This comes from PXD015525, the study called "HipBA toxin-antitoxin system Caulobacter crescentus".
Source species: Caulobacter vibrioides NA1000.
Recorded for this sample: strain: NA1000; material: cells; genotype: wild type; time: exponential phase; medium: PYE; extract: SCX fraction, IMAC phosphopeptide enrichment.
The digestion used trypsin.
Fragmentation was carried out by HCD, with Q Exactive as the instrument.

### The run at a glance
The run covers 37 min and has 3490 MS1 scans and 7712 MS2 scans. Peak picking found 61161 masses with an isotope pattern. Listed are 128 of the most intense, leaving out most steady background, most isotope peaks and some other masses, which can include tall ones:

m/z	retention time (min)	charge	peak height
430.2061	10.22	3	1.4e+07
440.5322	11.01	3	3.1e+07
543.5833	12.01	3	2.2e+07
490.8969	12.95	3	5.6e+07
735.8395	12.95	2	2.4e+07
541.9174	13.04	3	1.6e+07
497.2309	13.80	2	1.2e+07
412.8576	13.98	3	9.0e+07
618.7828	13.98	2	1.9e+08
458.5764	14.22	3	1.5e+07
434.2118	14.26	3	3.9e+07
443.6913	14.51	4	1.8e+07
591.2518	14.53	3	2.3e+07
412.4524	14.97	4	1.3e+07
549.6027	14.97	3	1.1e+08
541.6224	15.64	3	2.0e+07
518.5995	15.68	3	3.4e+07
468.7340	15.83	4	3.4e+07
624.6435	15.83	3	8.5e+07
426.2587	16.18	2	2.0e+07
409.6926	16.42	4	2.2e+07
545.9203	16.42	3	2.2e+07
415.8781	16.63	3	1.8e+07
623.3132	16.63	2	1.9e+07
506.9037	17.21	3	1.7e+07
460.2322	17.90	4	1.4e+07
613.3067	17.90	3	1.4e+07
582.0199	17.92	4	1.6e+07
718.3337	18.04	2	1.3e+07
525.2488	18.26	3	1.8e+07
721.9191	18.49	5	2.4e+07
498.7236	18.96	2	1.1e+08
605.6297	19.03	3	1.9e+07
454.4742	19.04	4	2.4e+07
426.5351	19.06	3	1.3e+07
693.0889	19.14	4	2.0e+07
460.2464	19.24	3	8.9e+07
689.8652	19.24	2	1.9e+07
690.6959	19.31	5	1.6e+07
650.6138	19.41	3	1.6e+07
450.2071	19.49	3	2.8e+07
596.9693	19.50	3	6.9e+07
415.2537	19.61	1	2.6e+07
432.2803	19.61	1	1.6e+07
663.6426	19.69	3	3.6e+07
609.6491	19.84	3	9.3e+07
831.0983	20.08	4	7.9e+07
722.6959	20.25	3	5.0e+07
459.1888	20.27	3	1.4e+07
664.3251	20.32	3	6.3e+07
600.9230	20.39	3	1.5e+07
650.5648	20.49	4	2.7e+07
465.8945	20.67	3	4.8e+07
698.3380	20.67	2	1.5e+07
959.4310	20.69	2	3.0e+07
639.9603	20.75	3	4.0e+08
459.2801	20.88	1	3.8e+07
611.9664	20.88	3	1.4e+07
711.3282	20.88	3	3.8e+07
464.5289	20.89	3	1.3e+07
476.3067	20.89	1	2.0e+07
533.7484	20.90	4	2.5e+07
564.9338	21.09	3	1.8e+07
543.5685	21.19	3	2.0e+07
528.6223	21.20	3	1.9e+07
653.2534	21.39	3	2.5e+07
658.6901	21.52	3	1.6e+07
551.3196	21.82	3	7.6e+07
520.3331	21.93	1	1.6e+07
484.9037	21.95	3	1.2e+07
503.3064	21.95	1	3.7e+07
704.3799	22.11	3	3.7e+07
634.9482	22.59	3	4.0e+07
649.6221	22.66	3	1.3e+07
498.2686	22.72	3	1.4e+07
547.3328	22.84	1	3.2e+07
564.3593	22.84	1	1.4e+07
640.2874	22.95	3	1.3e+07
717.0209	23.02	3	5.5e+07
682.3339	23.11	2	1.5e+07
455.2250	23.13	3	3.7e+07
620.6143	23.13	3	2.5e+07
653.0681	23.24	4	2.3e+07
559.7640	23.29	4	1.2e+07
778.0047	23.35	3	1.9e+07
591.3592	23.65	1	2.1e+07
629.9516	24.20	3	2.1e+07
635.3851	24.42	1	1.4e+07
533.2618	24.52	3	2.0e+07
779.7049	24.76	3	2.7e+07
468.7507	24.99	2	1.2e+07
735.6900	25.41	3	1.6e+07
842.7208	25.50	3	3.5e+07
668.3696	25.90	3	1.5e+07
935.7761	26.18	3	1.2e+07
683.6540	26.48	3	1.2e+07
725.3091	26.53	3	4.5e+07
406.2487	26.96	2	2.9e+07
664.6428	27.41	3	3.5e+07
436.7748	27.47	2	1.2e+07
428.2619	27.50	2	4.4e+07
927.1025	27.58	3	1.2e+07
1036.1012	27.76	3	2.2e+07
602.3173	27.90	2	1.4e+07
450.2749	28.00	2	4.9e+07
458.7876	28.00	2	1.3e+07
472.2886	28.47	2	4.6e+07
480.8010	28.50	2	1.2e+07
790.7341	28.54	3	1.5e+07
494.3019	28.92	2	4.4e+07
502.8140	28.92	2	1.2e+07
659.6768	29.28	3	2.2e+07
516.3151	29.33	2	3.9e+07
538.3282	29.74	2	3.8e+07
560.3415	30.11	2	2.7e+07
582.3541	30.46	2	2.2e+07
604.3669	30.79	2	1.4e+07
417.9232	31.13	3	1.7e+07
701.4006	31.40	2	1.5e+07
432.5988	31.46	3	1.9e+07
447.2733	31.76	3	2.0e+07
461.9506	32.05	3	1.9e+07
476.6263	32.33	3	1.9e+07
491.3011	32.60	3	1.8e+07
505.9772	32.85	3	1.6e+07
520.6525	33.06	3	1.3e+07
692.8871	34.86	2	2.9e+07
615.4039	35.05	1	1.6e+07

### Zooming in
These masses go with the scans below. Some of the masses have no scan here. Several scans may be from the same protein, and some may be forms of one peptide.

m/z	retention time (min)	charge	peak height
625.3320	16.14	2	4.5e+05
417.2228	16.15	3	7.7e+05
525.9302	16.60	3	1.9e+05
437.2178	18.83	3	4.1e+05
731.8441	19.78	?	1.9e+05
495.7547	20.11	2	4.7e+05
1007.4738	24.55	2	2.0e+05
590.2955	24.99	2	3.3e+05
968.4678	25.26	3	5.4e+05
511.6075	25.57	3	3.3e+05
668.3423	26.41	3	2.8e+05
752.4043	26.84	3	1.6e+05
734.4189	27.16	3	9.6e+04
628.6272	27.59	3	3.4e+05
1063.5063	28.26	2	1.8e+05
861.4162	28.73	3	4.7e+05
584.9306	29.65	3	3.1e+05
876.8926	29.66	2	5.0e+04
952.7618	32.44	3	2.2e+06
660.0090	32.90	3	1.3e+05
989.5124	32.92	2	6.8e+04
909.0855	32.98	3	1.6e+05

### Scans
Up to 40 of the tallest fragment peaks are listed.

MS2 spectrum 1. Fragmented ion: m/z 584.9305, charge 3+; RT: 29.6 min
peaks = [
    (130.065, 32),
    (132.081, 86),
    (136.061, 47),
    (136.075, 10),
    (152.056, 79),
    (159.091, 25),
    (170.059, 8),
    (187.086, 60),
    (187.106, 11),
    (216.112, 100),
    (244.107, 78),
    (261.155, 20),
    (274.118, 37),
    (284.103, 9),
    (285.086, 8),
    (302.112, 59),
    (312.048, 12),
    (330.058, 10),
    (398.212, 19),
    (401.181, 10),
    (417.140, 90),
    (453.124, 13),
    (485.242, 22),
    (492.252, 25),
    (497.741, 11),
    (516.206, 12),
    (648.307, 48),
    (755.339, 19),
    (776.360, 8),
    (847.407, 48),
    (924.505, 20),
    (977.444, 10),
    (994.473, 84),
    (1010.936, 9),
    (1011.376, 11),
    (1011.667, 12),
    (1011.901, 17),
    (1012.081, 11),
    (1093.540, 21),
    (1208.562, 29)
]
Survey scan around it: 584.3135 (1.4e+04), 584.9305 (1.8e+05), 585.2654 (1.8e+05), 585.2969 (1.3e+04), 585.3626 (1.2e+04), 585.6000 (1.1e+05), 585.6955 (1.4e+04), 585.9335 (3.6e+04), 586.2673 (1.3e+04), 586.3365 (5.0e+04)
Sequence: GWDWDVFAQYSHNK, 0.99
From: TonB-dependent outer membrane receptor (CCNA_01155, A0A0H3C8S1)
Fragment annotation: {"Imm-Y": 136.075, "Imm-W": 159.091, "a2": 216.112, "b2": 244.107, "y2": 261.155, "WD-CO internal": 274.118, "WD internal": 302.112, "y3": 398.212, "WDV internal": 401.181, "DWD internal": 417.140, "y4": 485.242, "y8++": 497.741, "DWDV internal": 516.206, "y5": 648.307, "y12++": 755.339, "y6": 776.360, "y7": 847.407, "y8-NH3": 977.444, "y8": 994.473, "y9": 1093.540, "y10": 1208.562}

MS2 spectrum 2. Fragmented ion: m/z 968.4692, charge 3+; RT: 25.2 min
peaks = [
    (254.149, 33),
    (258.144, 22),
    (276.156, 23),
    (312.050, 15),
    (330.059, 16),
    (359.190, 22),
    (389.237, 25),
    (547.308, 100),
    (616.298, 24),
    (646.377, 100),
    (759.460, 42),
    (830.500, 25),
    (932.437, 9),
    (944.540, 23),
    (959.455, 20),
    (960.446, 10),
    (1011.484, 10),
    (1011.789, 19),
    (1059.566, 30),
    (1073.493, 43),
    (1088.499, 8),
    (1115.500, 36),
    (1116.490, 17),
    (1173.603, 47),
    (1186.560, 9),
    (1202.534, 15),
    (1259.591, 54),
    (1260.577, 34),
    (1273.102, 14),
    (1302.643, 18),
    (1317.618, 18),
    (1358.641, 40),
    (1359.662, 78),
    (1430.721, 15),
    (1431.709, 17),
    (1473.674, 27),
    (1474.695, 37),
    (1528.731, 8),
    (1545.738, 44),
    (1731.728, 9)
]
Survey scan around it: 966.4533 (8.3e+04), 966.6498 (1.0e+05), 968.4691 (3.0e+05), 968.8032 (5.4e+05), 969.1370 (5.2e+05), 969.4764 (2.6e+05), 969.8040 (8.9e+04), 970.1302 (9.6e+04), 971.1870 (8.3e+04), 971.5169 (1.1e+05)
Sequence: ATVSPMRTDGGWVDAGENDNAIVGTIEK, 0.99
From: Phosphate-binding protein (CCNA_01583, A0A0H3C9T4)
Fragment annotation: {"b3-H2O": 254.149, "y2-H2O": 258.144, "y2": 276.156, "b4": 359.190, "y3": 389.237, "y5": 547.308, "y6": 646.377, "y7": 759.460, "y8": 830.500, "y9": 944.540, "b9": 959.455, "y10": 1059.566, "b11": 1073.493, "y11": 1173.603, "b12": 1259.591, "y24++": 1273.102, "y12": 1302.643, "b13": 1358.641, "y13": 1359.662, "y14": 1430.721, "b14": 1473.674, "y15-NH3": 1528.731, "y15": 1545.738}

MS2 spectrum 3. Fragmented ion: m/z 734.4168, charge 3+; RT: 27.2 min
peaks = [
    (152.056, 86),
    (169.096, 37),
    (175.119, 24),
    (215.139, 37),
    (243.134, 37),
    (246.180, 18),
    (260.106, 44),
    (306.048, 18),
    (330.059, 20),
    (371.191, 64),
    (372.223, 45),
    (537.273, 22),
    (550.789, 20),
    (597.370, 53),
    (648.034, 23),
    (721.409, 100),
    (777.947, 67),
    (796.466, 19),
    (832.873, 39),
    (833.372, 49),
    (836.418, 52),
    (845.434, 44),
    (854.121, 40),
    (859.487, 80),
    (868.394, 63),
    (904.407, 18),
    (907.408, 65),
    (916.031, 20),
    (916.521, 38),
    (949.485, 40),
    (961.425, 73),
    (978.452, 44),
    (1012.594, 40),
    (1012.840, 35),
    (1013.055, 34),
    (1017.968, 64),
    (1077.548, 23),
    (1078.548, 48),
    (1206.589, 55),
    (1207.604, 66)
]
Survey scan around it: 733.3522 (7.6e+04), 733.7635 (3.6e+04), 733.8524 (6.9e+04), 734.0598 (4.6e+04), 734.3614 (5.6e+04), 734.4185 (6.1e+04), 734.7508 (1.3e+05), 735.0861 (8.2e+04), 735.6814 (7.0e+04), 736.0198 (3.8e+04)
Sequence: LEQLYLGLADQTLRGGQVVK, 0.90
From: Phosphate-binding protein (CCNA_01583, A0A0H3C9T4)
Fragment annotation: {"a2": 215.139, "b2": 243.134, "y2": 246.180, "b3": 371.191, "y7++": 372.223, "y14++": 721.409, "y15++": 777.947, "y16++": 859.487, "y17++": 916.031}

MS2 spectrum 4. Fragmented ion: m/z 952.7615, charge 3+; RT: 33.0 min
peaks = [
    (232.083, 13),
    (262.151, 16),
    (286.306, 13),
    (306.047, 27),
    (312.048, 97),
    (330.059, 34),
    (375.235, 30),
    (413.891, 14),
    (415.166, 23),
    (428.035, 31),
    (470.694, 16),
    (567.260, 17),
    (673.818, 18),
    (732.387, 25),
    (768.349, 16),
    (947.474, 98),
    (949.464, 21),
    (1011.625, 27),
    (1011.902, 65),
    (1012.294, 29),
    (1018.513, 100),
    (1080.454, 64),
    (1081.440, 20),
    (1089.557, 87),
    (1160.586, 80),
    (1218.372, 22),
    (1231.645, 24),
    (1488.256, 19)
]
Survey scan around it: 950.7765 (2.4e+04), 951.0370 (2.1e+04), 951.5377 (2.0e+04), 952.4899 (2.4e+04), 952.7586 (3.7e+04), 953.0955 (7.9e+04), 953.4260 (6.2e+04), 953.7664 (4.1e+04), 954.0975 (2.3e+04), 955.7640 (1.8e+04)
Sequence: ISSSEEFEGNPMADMAAAASQEVELSR, 0.90
From: TonB accessory protein exbB (exbB, A0A0H3CAE9)
Fragment annotation: {"y2": 262.151, "y3": 375.235, "PMAD internal": 415.166, "y6": 732.387, "y8": 947.474, "y9": 1018.513, "b10": 1080.454, "y10": 1089.557, "y11": 1160.586, "y12": 1231.645}

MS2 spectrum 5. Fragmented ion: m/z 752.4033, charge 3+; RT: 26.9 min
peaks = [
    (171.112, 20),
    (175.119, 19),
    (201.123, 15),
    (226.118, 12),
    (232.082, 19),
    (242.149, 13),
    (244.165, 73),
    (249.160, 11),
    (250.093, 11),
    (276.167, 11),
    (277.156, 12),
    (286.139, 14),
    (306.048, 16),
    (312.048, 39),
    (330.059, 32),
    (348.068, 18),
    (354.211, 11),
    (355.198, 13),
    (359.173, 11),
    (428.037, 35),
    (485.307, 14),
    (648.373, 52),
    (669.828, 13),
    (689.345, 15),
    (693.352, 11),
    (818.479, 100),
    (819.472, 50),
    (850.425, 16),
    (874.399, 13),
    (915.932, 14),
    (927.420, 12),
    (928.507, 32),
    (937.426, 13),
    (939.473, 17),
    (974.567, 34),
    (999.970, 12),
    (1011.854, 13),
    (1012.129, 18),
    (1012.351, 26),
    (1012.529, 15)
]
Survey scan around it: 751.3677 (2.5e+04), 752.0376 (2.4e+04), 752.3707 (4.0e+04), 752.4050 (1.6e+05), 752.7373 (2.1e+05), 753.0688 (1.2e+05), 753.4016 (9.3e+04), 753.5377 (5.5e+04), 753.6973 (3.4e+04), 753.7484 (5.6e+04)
Sequence: VADNPALKDDLEGVGLYIQPK, 0.90
From: Myo-inositol-hexaphosphate 3-phosphohydrolase (CCNA_01353, A0A0H3C7P7)
Fragment annotation: {"b2": 171.112, "QP internal": 226.118, "IQ internal": 242.149, "y2": 244.165, "LY-CO internal": 249.160, "LY internal": 277.156, "b3": 286.139, "y3-H2O": 354.211, "y3-NH3": 355.198, "y4": 485.307, "y5": 648.373, "b13++": 669.828, "y7": 818.479, "y17++": 928.507, "y9": 974.567}

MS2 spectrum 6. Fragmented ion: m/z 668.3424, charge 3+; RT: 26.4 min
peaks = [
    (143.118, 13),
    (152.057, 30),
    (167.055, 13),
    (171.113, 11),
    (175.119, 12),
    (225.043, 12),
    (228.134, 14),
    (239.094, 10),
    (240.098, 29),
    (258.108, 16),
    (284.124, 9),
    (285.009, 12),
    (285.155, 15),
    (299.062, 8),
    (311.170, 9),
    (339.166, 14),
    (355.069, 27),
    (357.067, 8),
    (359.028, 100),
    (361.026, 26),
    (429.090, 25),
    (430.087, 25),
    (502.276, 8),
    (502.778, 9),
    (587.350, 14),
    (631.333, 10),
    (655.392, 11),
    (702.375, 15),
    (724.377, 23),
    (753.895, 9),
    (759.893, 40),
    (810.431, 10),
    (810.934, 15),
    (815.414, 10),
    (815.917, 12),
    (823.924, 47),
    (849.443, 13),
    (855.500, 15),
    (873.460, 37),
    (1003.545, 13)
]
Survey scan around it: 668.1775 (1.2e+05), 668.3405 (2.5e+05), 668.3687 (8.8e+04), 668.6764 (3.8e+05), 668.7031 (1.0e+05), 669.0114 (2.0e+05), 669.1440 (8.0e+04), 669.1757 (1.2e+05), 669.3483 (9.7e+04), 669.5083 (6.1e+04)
Sequence: EQVQAWRQQFDEIVAR, 0.99
From: MA superfamily peptidase (CCNA_01122, A0A0H3C6I6)
Fragment annotation: {"y1": 175.119, "b2-H2O": 240.098, "b2": 258.108, "b3-H2O": 339.166, "y5": 587.350, "y10++": 631.333, "y6": 702.375, "y11++": 724.377, "y12++": 759.893, "y13-NH3++": 815.414, "y13-NH3++ isotope": 815.917, "y13++": 823.924, "y7": 849.443, "y14++": 873.460}

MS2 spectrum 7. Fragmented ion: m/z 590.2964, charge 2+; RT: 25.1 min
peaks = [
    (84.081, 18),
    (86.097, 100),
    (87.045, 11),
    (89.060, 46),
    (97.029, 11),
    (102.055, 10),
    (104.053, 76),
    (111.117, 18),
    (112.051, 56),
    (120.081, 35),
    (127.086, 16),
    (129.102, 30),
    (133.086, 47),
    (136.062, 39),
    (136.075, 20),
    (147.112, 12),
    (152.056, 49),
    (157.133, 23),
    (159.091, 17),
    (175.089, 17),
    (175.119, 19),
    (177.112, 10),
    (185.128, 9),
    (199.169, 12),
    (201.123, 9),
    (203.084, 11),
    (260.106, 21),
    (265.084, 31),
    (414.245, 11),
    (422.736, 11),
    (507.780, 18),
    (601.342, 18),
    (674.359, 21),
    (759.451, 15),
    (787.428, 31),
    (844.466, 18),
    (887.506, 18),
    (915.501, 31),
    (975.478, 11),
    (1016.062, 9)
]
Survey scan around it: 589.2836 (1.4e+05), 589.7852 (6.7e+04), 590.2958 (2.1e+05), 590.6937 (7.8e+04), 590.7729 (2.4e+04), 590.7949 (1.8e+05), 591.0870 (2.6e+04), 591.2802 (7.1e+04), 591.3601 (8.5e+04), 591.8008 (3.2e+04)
Sequence: SRGLPYIGAMD, 0.90
From: Hypoxanthine-guanine phosphoribosyltransferase (CCNA_02297, A0A0H3CA25)
Fragment annotation: {"Imm-L/I": 86.097, "Imm-M": 104.053, "Imm-Y": 136.075, "GAM internal": 260.106, "y2": 265.084, "b4": 414.245, "b8++": 422.736, "b6": 674.359, "b8": 844.466, "a9": 887.506, "b9": 915.501}

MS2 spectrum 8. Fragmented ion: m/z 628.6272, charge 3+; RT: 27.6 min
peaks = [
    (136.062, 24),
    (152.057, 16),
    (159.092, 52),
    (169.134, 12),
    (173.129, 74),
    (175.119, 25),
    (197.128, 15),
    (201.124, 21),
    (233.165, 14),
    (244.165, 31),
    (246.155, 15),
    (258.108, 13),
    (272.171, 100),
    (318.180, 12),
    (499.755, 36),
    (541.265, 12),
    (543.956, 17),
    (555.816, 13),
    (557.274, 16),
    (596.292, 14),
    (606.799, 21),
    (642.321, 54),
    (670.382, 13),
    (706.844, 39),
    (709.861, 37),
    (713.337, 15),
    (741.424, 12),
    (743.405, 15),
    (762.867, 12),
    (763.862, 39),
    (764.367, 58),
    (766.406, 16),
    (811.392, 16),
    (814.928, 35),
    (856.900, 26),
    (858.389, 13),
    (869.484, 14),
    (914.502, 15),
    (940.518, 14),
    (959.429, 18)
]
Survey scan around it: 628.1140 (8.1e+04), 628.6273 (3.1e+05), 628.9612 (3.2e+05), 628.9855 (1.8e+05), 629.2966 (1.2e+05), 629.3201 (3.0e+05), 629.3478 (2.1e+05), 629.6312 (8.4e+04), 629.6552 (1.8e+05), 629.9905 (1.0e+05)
Sequence: GNWNEAVDYFREVER, 0.99
From: Outer membrane protein assembly factor BamD (bamD, Q9A6U9)
Fragment annotation: {"Imm-W": 159.092, "y1": 175.119, "y7++": 499.755, "y8++": 557.274, "y9++": 606.799, "y10++": 642.321, "y11++": 706.844, "y12++": 763.862, "y12++ isotope": 764.367, "y13++": 856.900}

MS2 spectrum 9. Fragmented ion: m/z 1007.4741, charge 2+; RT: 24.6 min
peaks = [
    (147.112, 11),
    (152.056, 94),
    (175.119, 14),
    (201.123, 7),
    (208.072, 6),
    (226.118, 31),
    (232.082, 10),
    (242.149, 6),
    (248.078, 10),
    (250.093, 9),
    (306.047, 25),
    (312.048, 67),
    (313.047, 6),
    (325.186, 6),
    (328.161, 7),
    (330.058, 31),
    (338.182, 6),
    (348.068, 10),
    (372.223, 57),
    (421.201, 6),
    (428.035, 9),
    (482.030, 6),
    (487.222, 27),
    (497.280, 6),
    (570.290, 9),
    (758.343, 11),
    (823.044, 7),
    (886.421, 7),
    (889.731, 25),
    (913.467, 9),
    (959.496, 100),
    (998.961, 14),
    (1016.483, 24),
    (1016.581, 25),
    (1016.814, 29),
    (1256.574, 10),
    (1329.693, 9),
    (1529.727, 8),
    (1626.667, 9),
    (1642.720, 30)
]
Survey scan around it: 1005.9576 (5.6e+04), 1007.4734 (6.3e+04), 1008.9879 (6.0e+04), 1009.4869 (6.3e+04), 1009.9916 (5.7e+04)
Sequence: RNTDGVDLDMFYSQPQK, 0.90
From: TonB-dependent outer membrane receptor (CCNA_01155, A0A0H3C8S1)
Fragment annotation: {"y1": 147.112, "y3": 372.223, "b4": 487.222, "y5-NH3": 570.290, "b7": 758.343, "precursor-NH3++": 998.961, "y10": 1256.574, "b14": 1642.720}

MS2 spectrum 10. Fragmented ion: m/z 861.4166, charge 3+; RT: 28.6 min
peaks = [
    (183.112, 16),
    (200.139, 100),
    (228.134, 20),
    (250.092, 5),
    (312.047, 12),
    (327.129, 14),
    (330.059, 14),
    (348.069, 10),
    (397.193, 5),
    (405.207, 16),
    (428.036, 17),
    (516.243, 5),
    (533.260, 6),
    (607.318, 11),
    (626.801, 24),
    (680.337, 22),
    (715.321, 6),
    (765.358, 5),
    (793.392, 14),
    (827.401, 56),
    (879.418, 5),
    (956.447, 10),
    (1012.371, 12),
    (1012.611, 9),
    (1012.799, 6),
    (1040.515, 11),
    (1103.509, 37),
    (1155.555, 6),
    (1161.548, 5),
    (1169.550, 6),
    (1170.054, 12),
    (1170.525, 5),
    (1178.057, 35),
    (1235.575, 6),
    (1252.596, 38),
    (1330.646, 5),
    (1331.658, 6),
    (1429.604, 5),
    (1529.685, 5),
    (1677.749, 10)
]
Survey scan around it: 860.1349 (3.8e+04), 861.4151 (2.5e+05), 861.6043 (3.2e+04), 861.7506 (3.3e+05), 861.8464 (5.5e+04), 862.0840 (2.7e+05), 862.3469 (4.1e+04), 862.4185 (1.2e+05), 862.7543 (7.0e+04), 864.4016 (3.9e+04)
Sequence: NLPTGTIHADYFPDNVFFQSNGK, 0.90
From: Homoserine kinase (thrB, B8H4W6)
Fragment annotation: {"a2": 200.139, "b2": 228.134, "PDN internal": 327.129, "y4": 405.207, "y5-NH3": 516.243, "y5": 533.260, "PTGTIH internal": 607.318, "y11++": 626.801, "y6": 680.337, "y7": 827.401, "y9": 1040.515, "y10": 1155.555, "y21-NH3++": 1169.550, "y21-NH3++ isotope": 1170.054, "y21++": 1178.057, "y11-NH3": 1235.575, "y11": 1252.596, "b12": 1330.646, "b12 isotope": 1331.658, "y14": 1677.749}

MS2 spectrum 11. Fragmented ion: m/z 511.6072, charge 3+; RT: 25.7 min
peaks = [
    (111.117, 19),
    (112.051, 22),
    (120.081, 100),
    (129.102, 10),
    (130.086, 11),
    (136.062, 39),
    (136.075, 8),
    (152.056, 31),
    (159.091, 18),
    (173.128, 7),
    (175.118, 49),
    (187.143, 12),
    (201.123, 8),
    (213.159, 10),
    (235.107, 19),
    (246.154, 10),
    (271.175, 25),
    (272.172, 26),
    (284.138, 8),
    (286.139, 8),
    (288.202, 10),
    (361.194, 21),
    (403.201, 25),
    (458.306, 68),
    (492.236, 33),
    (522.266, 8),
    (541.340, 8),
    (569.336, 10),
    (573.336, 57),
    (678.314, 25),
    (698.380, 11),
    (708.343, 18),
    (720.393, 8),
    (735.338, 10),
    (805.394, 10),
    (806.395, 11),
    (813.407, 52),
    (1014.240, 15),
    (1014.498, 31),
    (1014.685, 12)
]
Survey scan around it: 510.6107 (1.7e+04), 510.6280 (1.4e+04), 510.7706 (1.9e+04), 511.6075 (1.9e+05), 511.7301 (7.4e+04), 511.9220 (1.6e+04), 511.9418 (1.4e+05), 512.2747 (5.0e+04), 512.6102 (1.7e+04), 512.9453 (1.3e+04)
Sequence: LAREVEDFDGLLR, 0.99
From: MA superfamily peptidase (CCNA_01122, A0A0H3C6I6)
Fragment annotation: {"Imm-F": 120.081, "y1": 175.118, "y2-NH3": 271.175, "DGL internal": 286.139, "y2": 288.202, "y4": 458.306, "a5": 541.340, "b5": 569.336, "y5": 573.336, "b6": 698.380, "b7": 813.407}

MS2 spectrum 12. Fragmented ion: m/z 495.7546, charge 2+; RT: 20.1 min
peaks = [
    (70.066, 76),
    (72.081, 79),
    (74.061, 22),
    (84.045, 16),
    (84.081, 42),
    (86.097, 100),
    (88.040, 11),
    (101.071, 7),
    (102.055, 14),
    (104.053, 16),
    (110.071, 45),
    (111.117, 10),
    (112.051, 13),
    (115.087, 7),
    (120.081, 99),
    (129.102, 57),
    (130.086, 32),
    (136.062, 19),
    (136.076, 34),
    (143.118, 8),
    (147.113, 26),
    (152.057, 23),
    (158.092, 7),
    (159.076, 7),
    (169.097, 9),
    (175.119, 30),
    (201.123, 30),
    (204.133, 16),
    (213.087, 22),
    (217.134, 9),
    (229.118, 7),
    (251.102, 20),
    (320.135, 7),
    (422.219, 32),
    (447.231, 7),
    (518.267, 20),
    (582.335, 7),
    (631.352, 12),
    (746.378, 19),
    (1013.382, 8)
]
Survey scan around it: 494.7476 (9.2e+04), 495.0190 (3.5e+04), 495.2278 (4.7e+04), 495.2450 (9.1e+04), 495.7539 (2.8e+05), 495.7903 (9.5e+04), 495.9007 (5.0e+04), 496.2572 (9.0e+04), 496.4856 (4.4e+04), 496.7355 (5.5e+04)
Sequence: FPDIANASR, 0.99
From: Phosphate-binding protein (CCNA_01583, A0A0H3C9T4)
Fragment annotation: {"Imm-P": 70.066, "Imm-L/I": 86.097, "Imm-D": 88.040, "Imm-F": 120.081, "y1-NH3": 158.092, "AS internal": 159.076, "y1": 175.119, "DI-CO internal": 201.123, "PD internal": 213.087, "a2": 217.134, "DI internal": 229.118, "y8++": 422.219, "y4": 447.231, "y5": 518.267, "y6": 631.352, "y7": 746.378}

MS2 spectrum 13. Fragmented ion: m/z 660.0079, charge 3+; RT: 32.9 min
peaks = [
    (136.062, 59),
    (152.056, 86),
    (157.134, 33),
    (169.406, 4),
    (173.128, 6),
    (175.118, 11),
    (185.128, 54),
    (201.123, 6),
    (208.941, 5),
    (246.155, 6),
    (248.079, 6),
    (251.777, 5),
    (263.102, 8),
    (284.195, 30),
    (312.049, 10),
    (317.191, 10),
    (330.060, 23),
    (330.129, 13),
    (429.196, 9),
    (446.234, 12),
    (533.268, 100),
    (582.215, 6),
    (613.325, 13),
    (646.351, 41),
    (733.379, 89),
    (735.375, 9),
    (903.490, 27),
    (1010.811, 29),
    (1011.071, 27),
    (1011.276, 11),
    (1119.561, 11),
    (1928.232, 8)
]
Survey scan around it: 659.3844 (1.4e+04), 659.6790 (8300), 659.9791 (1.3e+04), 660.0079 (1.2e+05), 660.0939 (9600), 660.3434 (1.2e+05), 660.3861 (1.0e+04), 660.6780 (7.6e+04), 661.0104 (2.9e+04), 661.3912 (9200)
Sequence: ALVVDDVFDTGLSLSEAAR, 0.99
From: Hypoxanthine-guanine phosphoribosyltransferase (CCNA_02297, A0A0H3CA25)
Fragment annotation: {"a2": 157.134, "LS-CO internal": 173.128, "y1": 175.118, "b2": 185.128, "LS internal": 201.123, "y2": 246.155, "FD internal": 263.102, "b3": 284.195, "y3": 317.191, "VDD internal": 330.129, "VVDD internal": 429.196, "y4": 446.234, "y5": 533.268, "b6": 613.325, "y6": 646.351, "y7": 733.379, "y9": 903.490, "y11": 1119.561}

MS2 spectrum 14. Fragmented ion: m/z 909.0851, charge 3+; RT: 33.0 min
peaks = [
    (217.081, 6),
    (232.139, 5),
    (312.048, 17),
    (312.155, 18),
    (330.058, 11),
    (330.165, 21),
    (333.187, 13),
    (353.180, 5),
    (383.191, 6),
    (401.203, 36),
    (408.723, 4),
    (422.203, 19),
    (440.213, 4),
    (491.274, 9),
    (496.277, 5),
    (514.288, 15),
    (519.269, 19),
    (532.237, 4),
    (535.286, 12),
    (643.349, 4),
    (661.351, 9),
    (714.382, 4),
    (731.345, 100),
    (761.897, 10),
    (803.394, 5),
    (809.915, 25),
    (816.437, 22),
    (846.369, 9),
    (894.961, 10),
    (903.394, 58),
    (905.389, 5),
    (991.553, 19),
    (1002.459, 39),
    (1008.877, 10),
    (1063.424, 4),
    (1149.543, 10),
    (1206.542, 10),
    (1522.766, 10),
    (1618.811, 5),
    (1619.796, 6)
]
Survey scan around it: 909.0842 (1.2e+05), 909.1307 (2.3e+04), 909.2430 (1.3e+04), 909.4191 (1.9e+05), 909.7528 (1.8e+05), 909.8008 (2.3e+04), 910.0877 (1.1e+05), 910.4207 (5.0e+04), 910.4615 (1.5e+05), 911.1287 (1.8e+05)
Sequence: DTIALFADTVEDNNGFVGDPDWTGR, 0.99
From: TonB-dependent outer membrane receptor (CCNA_01155, A0A0H3C8S1)
Fragment annotation: {"b2": 217.081, "y2": 232.139, "b3-H2O": 312.155, "b3": 330.165, "y3": 333.187, "b4-H2O": 383.191, "b4": 401.203, "b5-H2O": 496.277, "b5": 514.288, "y4": 519.269, "b6-H2O": 643.349, "b6": 661.351, "b7-H2O": 714.382, "y6": 731.345, "y7": 846.369, "y8": 903.394, "y9": 1002.459, "y10": 1149.543, "y11": 1206.542}

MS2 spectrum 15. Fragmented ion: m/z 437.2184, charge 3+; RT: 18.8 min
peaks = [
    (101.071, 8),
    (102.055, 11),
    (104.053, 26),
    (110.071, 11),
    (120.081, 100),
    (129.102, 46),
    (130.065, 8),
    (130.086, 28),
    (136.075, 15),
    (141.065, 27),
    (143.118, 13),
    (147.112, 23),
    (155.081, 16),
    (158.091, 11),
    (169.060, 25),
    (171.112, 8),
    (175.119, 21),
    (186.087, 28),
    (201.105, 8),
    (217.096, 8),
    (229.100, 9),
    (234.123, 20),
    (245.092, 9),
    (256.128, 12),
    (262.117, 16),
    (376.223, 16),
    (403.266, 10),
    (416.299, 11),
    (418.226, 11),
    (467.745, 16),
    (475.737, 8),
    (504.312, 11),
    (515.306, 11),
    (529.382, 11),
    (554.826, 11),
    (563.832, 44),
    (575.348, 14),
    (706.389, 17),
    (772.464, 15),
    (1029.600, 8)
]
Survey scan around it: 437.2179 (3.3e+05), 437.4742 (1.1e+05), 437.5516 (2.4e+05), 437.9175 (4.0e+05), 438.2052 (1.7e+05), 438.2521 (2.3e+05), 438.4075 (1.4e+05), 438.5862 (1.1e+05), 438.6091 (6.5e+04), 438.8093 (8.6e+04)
Sequence: NFNPMMATAGKK, 0.99
From: Succinyl-CoA:3-ketoacid-coenzyme A transferase subunit A (CCNA_00206, A0A0H3C5D7)
Fragment annotation: {"Imm-M": 104.053, "Imm-F": 120.081, "y1-H2O": 129.102, "y1-NH3": 130.086, "y1": 147.112, "PM-CO internal": 201.105, "PM internal": 229.100, "a2": 234.123, "b2-NH3": 245.092, "b2": 262.117, "y4": 403.266, "y9++": 467.745, "y5": 504.312, "y6": 575.348, "y7": 706.389}
Probably mixed in: ANPGTVNELLRK (3+, m/z 437.92): b2 186.087, y3 416.299, y4 529.382, y6 772.464, y9 1029.600

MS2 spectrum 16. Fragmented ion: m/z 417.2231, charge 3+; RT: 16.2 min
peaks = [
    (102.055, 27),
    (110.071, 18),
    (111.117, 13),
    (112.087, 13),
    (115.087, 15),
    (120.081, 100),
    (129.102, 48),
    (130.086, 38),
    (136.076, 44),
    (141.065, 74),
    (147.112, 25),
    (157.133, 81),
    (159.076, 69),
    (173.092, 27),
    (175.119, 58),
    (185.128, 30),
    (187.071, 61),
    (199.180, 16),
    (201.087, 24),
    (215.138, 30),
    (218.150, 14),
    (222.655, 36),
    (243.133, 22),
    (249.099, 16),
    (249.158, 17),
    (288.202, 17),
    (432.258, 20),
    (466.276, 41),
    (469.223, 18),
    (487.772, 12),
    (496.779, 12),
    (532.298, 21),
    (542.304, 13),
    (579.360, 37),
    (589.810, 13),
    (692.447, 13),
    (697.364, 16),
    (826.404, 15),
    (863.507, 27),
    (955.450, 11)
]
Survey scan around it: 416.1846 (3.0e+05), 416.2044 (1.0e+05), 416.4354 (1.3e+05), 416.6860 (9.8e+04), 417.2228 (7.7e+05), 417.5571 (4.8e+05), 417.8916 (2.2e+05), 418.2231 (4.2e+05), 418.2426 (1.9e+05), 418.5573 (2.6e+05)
Sequence: ADAEGNLIYRK, 0.99
From: Succinyl-CoA:3-ketoacid-coenzyme A transferase subunit A (CCNA_00206, A0A0H3C5D7)
Fragment annotation: {"Imm-E": 102.055, "Imm-R-NH3": 112.087, "y1-H2O": 129.102, "y1-NH3": 130.086, "Imm-Y": 136.076, "y1": 147.112, "a2": 159.076, "b2": 187.071, "y7++": 432.258, "y3": 466.276, "y8-H2O++": 487.772, "y8++": 496.779, "y9++": 532.298, "y4": 579.360, "y10++": 589.810, "y5": 692.447, "y7": 863.507}

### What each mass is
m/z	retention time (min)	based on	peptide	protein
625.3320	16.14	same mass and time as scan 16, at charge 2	ADAEGNLIYRK	Succinyl-CoA:3-ketoacid-coenzyme A transferase subunit A (A0A0H3C5D7)
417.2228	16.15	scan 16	ADAEGNLIYRK	Succinyl-CoA:3-ketoacid-coenzyme A transferase subunit A (A0A0H3C5D7)
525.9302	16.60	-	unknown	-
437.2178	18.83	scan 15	NFNPMMATAGKK	Succinyl-CoA:3-ketoacid-coenzyme A transferase subunit A (A0A0H3C5D7)
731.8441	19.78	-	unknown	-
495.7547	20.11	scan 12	FPDIANASR	Phosphate-binding protein (A0A0H3C9T4)
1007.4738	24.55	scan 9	RNTDGVDLDMFYSQPQK	TonB-dependent outer membrane receptor (A0A0H3C8S1)
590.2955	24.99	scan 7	SRGLPYIGAMD	Hypoxanthine-guanine phosphoribosyltransferase (A0A0H3CA25)
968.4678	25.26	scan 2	ATVSPMRTDGGWVDAGENDNAIVGTIEK	Phosphate-binding protein (A0A0H3C9T4)
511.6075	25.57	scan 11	LAREVEDFDGLLR	MA superfamily peptidase (A0A0H3C6I6)
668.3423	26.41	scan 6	EQVQAWRQQFDEIVAR	MA superfamily peptidase (A0A0H3C6I6)
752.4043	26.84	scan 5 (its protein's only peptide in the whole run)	VADNPALKDDLEGVGLYIQPK	Myo-inositol-hexaphosphate 3-phosphohydrolase (A0A0H3C7P7) (rests on one peptide)
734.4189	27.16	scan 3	LEQLYLGLADQTLRGGQVVK	Phosphate-binding protein (A0A0H3C9T4)
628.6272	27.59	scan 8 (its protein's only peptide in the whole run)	GNWNEAVDYFREVER	bamD (rests on one peptide)
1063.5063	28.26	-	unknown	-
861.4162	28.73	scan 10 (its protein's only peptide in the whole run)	NLPTGTIHADYFPDNVFFQSNGK	thrB (rests on one peptide)
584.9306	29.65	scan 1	GWDWDVFAQYSHNK	TonB-dependent outer membrane receptor (A0A0H3C8S1)
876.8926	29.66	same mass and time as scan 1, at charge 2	GWDWDVFAQYSHNK	TonB-dependent outer membrane receptor (A0A0H3C8S1)
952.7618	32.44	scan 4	ISSSEEFEGNPMADMAAAASQEVELSR	exbB
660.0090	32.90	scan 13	ALVVDDVFDTGLSLSEAAR	Hypoxanthine-guanine phosphoribosyltransferase (A0A0H3CA25)
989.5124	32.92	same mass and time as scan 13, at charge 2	ALVVDDVFDTGLSLSEAAR	Hypoxanthine-guanine phosphoribosyltransferase (A0A0H3CA25)
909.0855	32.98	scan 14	DTIALFADTVEDNNGFVGDPDWTGR	TonB-dependent outer membrane receptor (A0A0H3C8S1)

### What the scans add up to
- Scans 1, 9 and 14: 3 peptides of TonB-dependent outer membrane receptor (CCNA_01155, A0A0H3C8S1). These scans cover residues 182-198, 447-460 and 842-866 of its 977 residues.
- Scans 2, 3 and 12: 3 peptides of Phosphate-binding protein (CCNA_01583, A0A0H3C9T4). These scans cover residues 77-85, 128-147 and 208-235 of its 346 residues.
- Scans 6 and 11: 2 peptides of MA superfamily peptidase (CCNA_01122, A0A0H3C6I6). These scans cover residues 56-68 and 479-494 of its 511 residues.
- Scans 7 and 13: 2 peptides of Hypoxanthine-guanine phosphoribosyltransferase (CCNA_02297, A0A0H3CA25). These scans cover residues 114-132 and 183-193 of its 193 residues.
- Scans 15 and 16: 2 peptides of Succinyl-CoA:3-ketoacid-coenzyme A transferase subunit A (CCNA_00206, A0A0H3C5D7). These scans cover residues 161-171 and 175-186 of its 236 residues.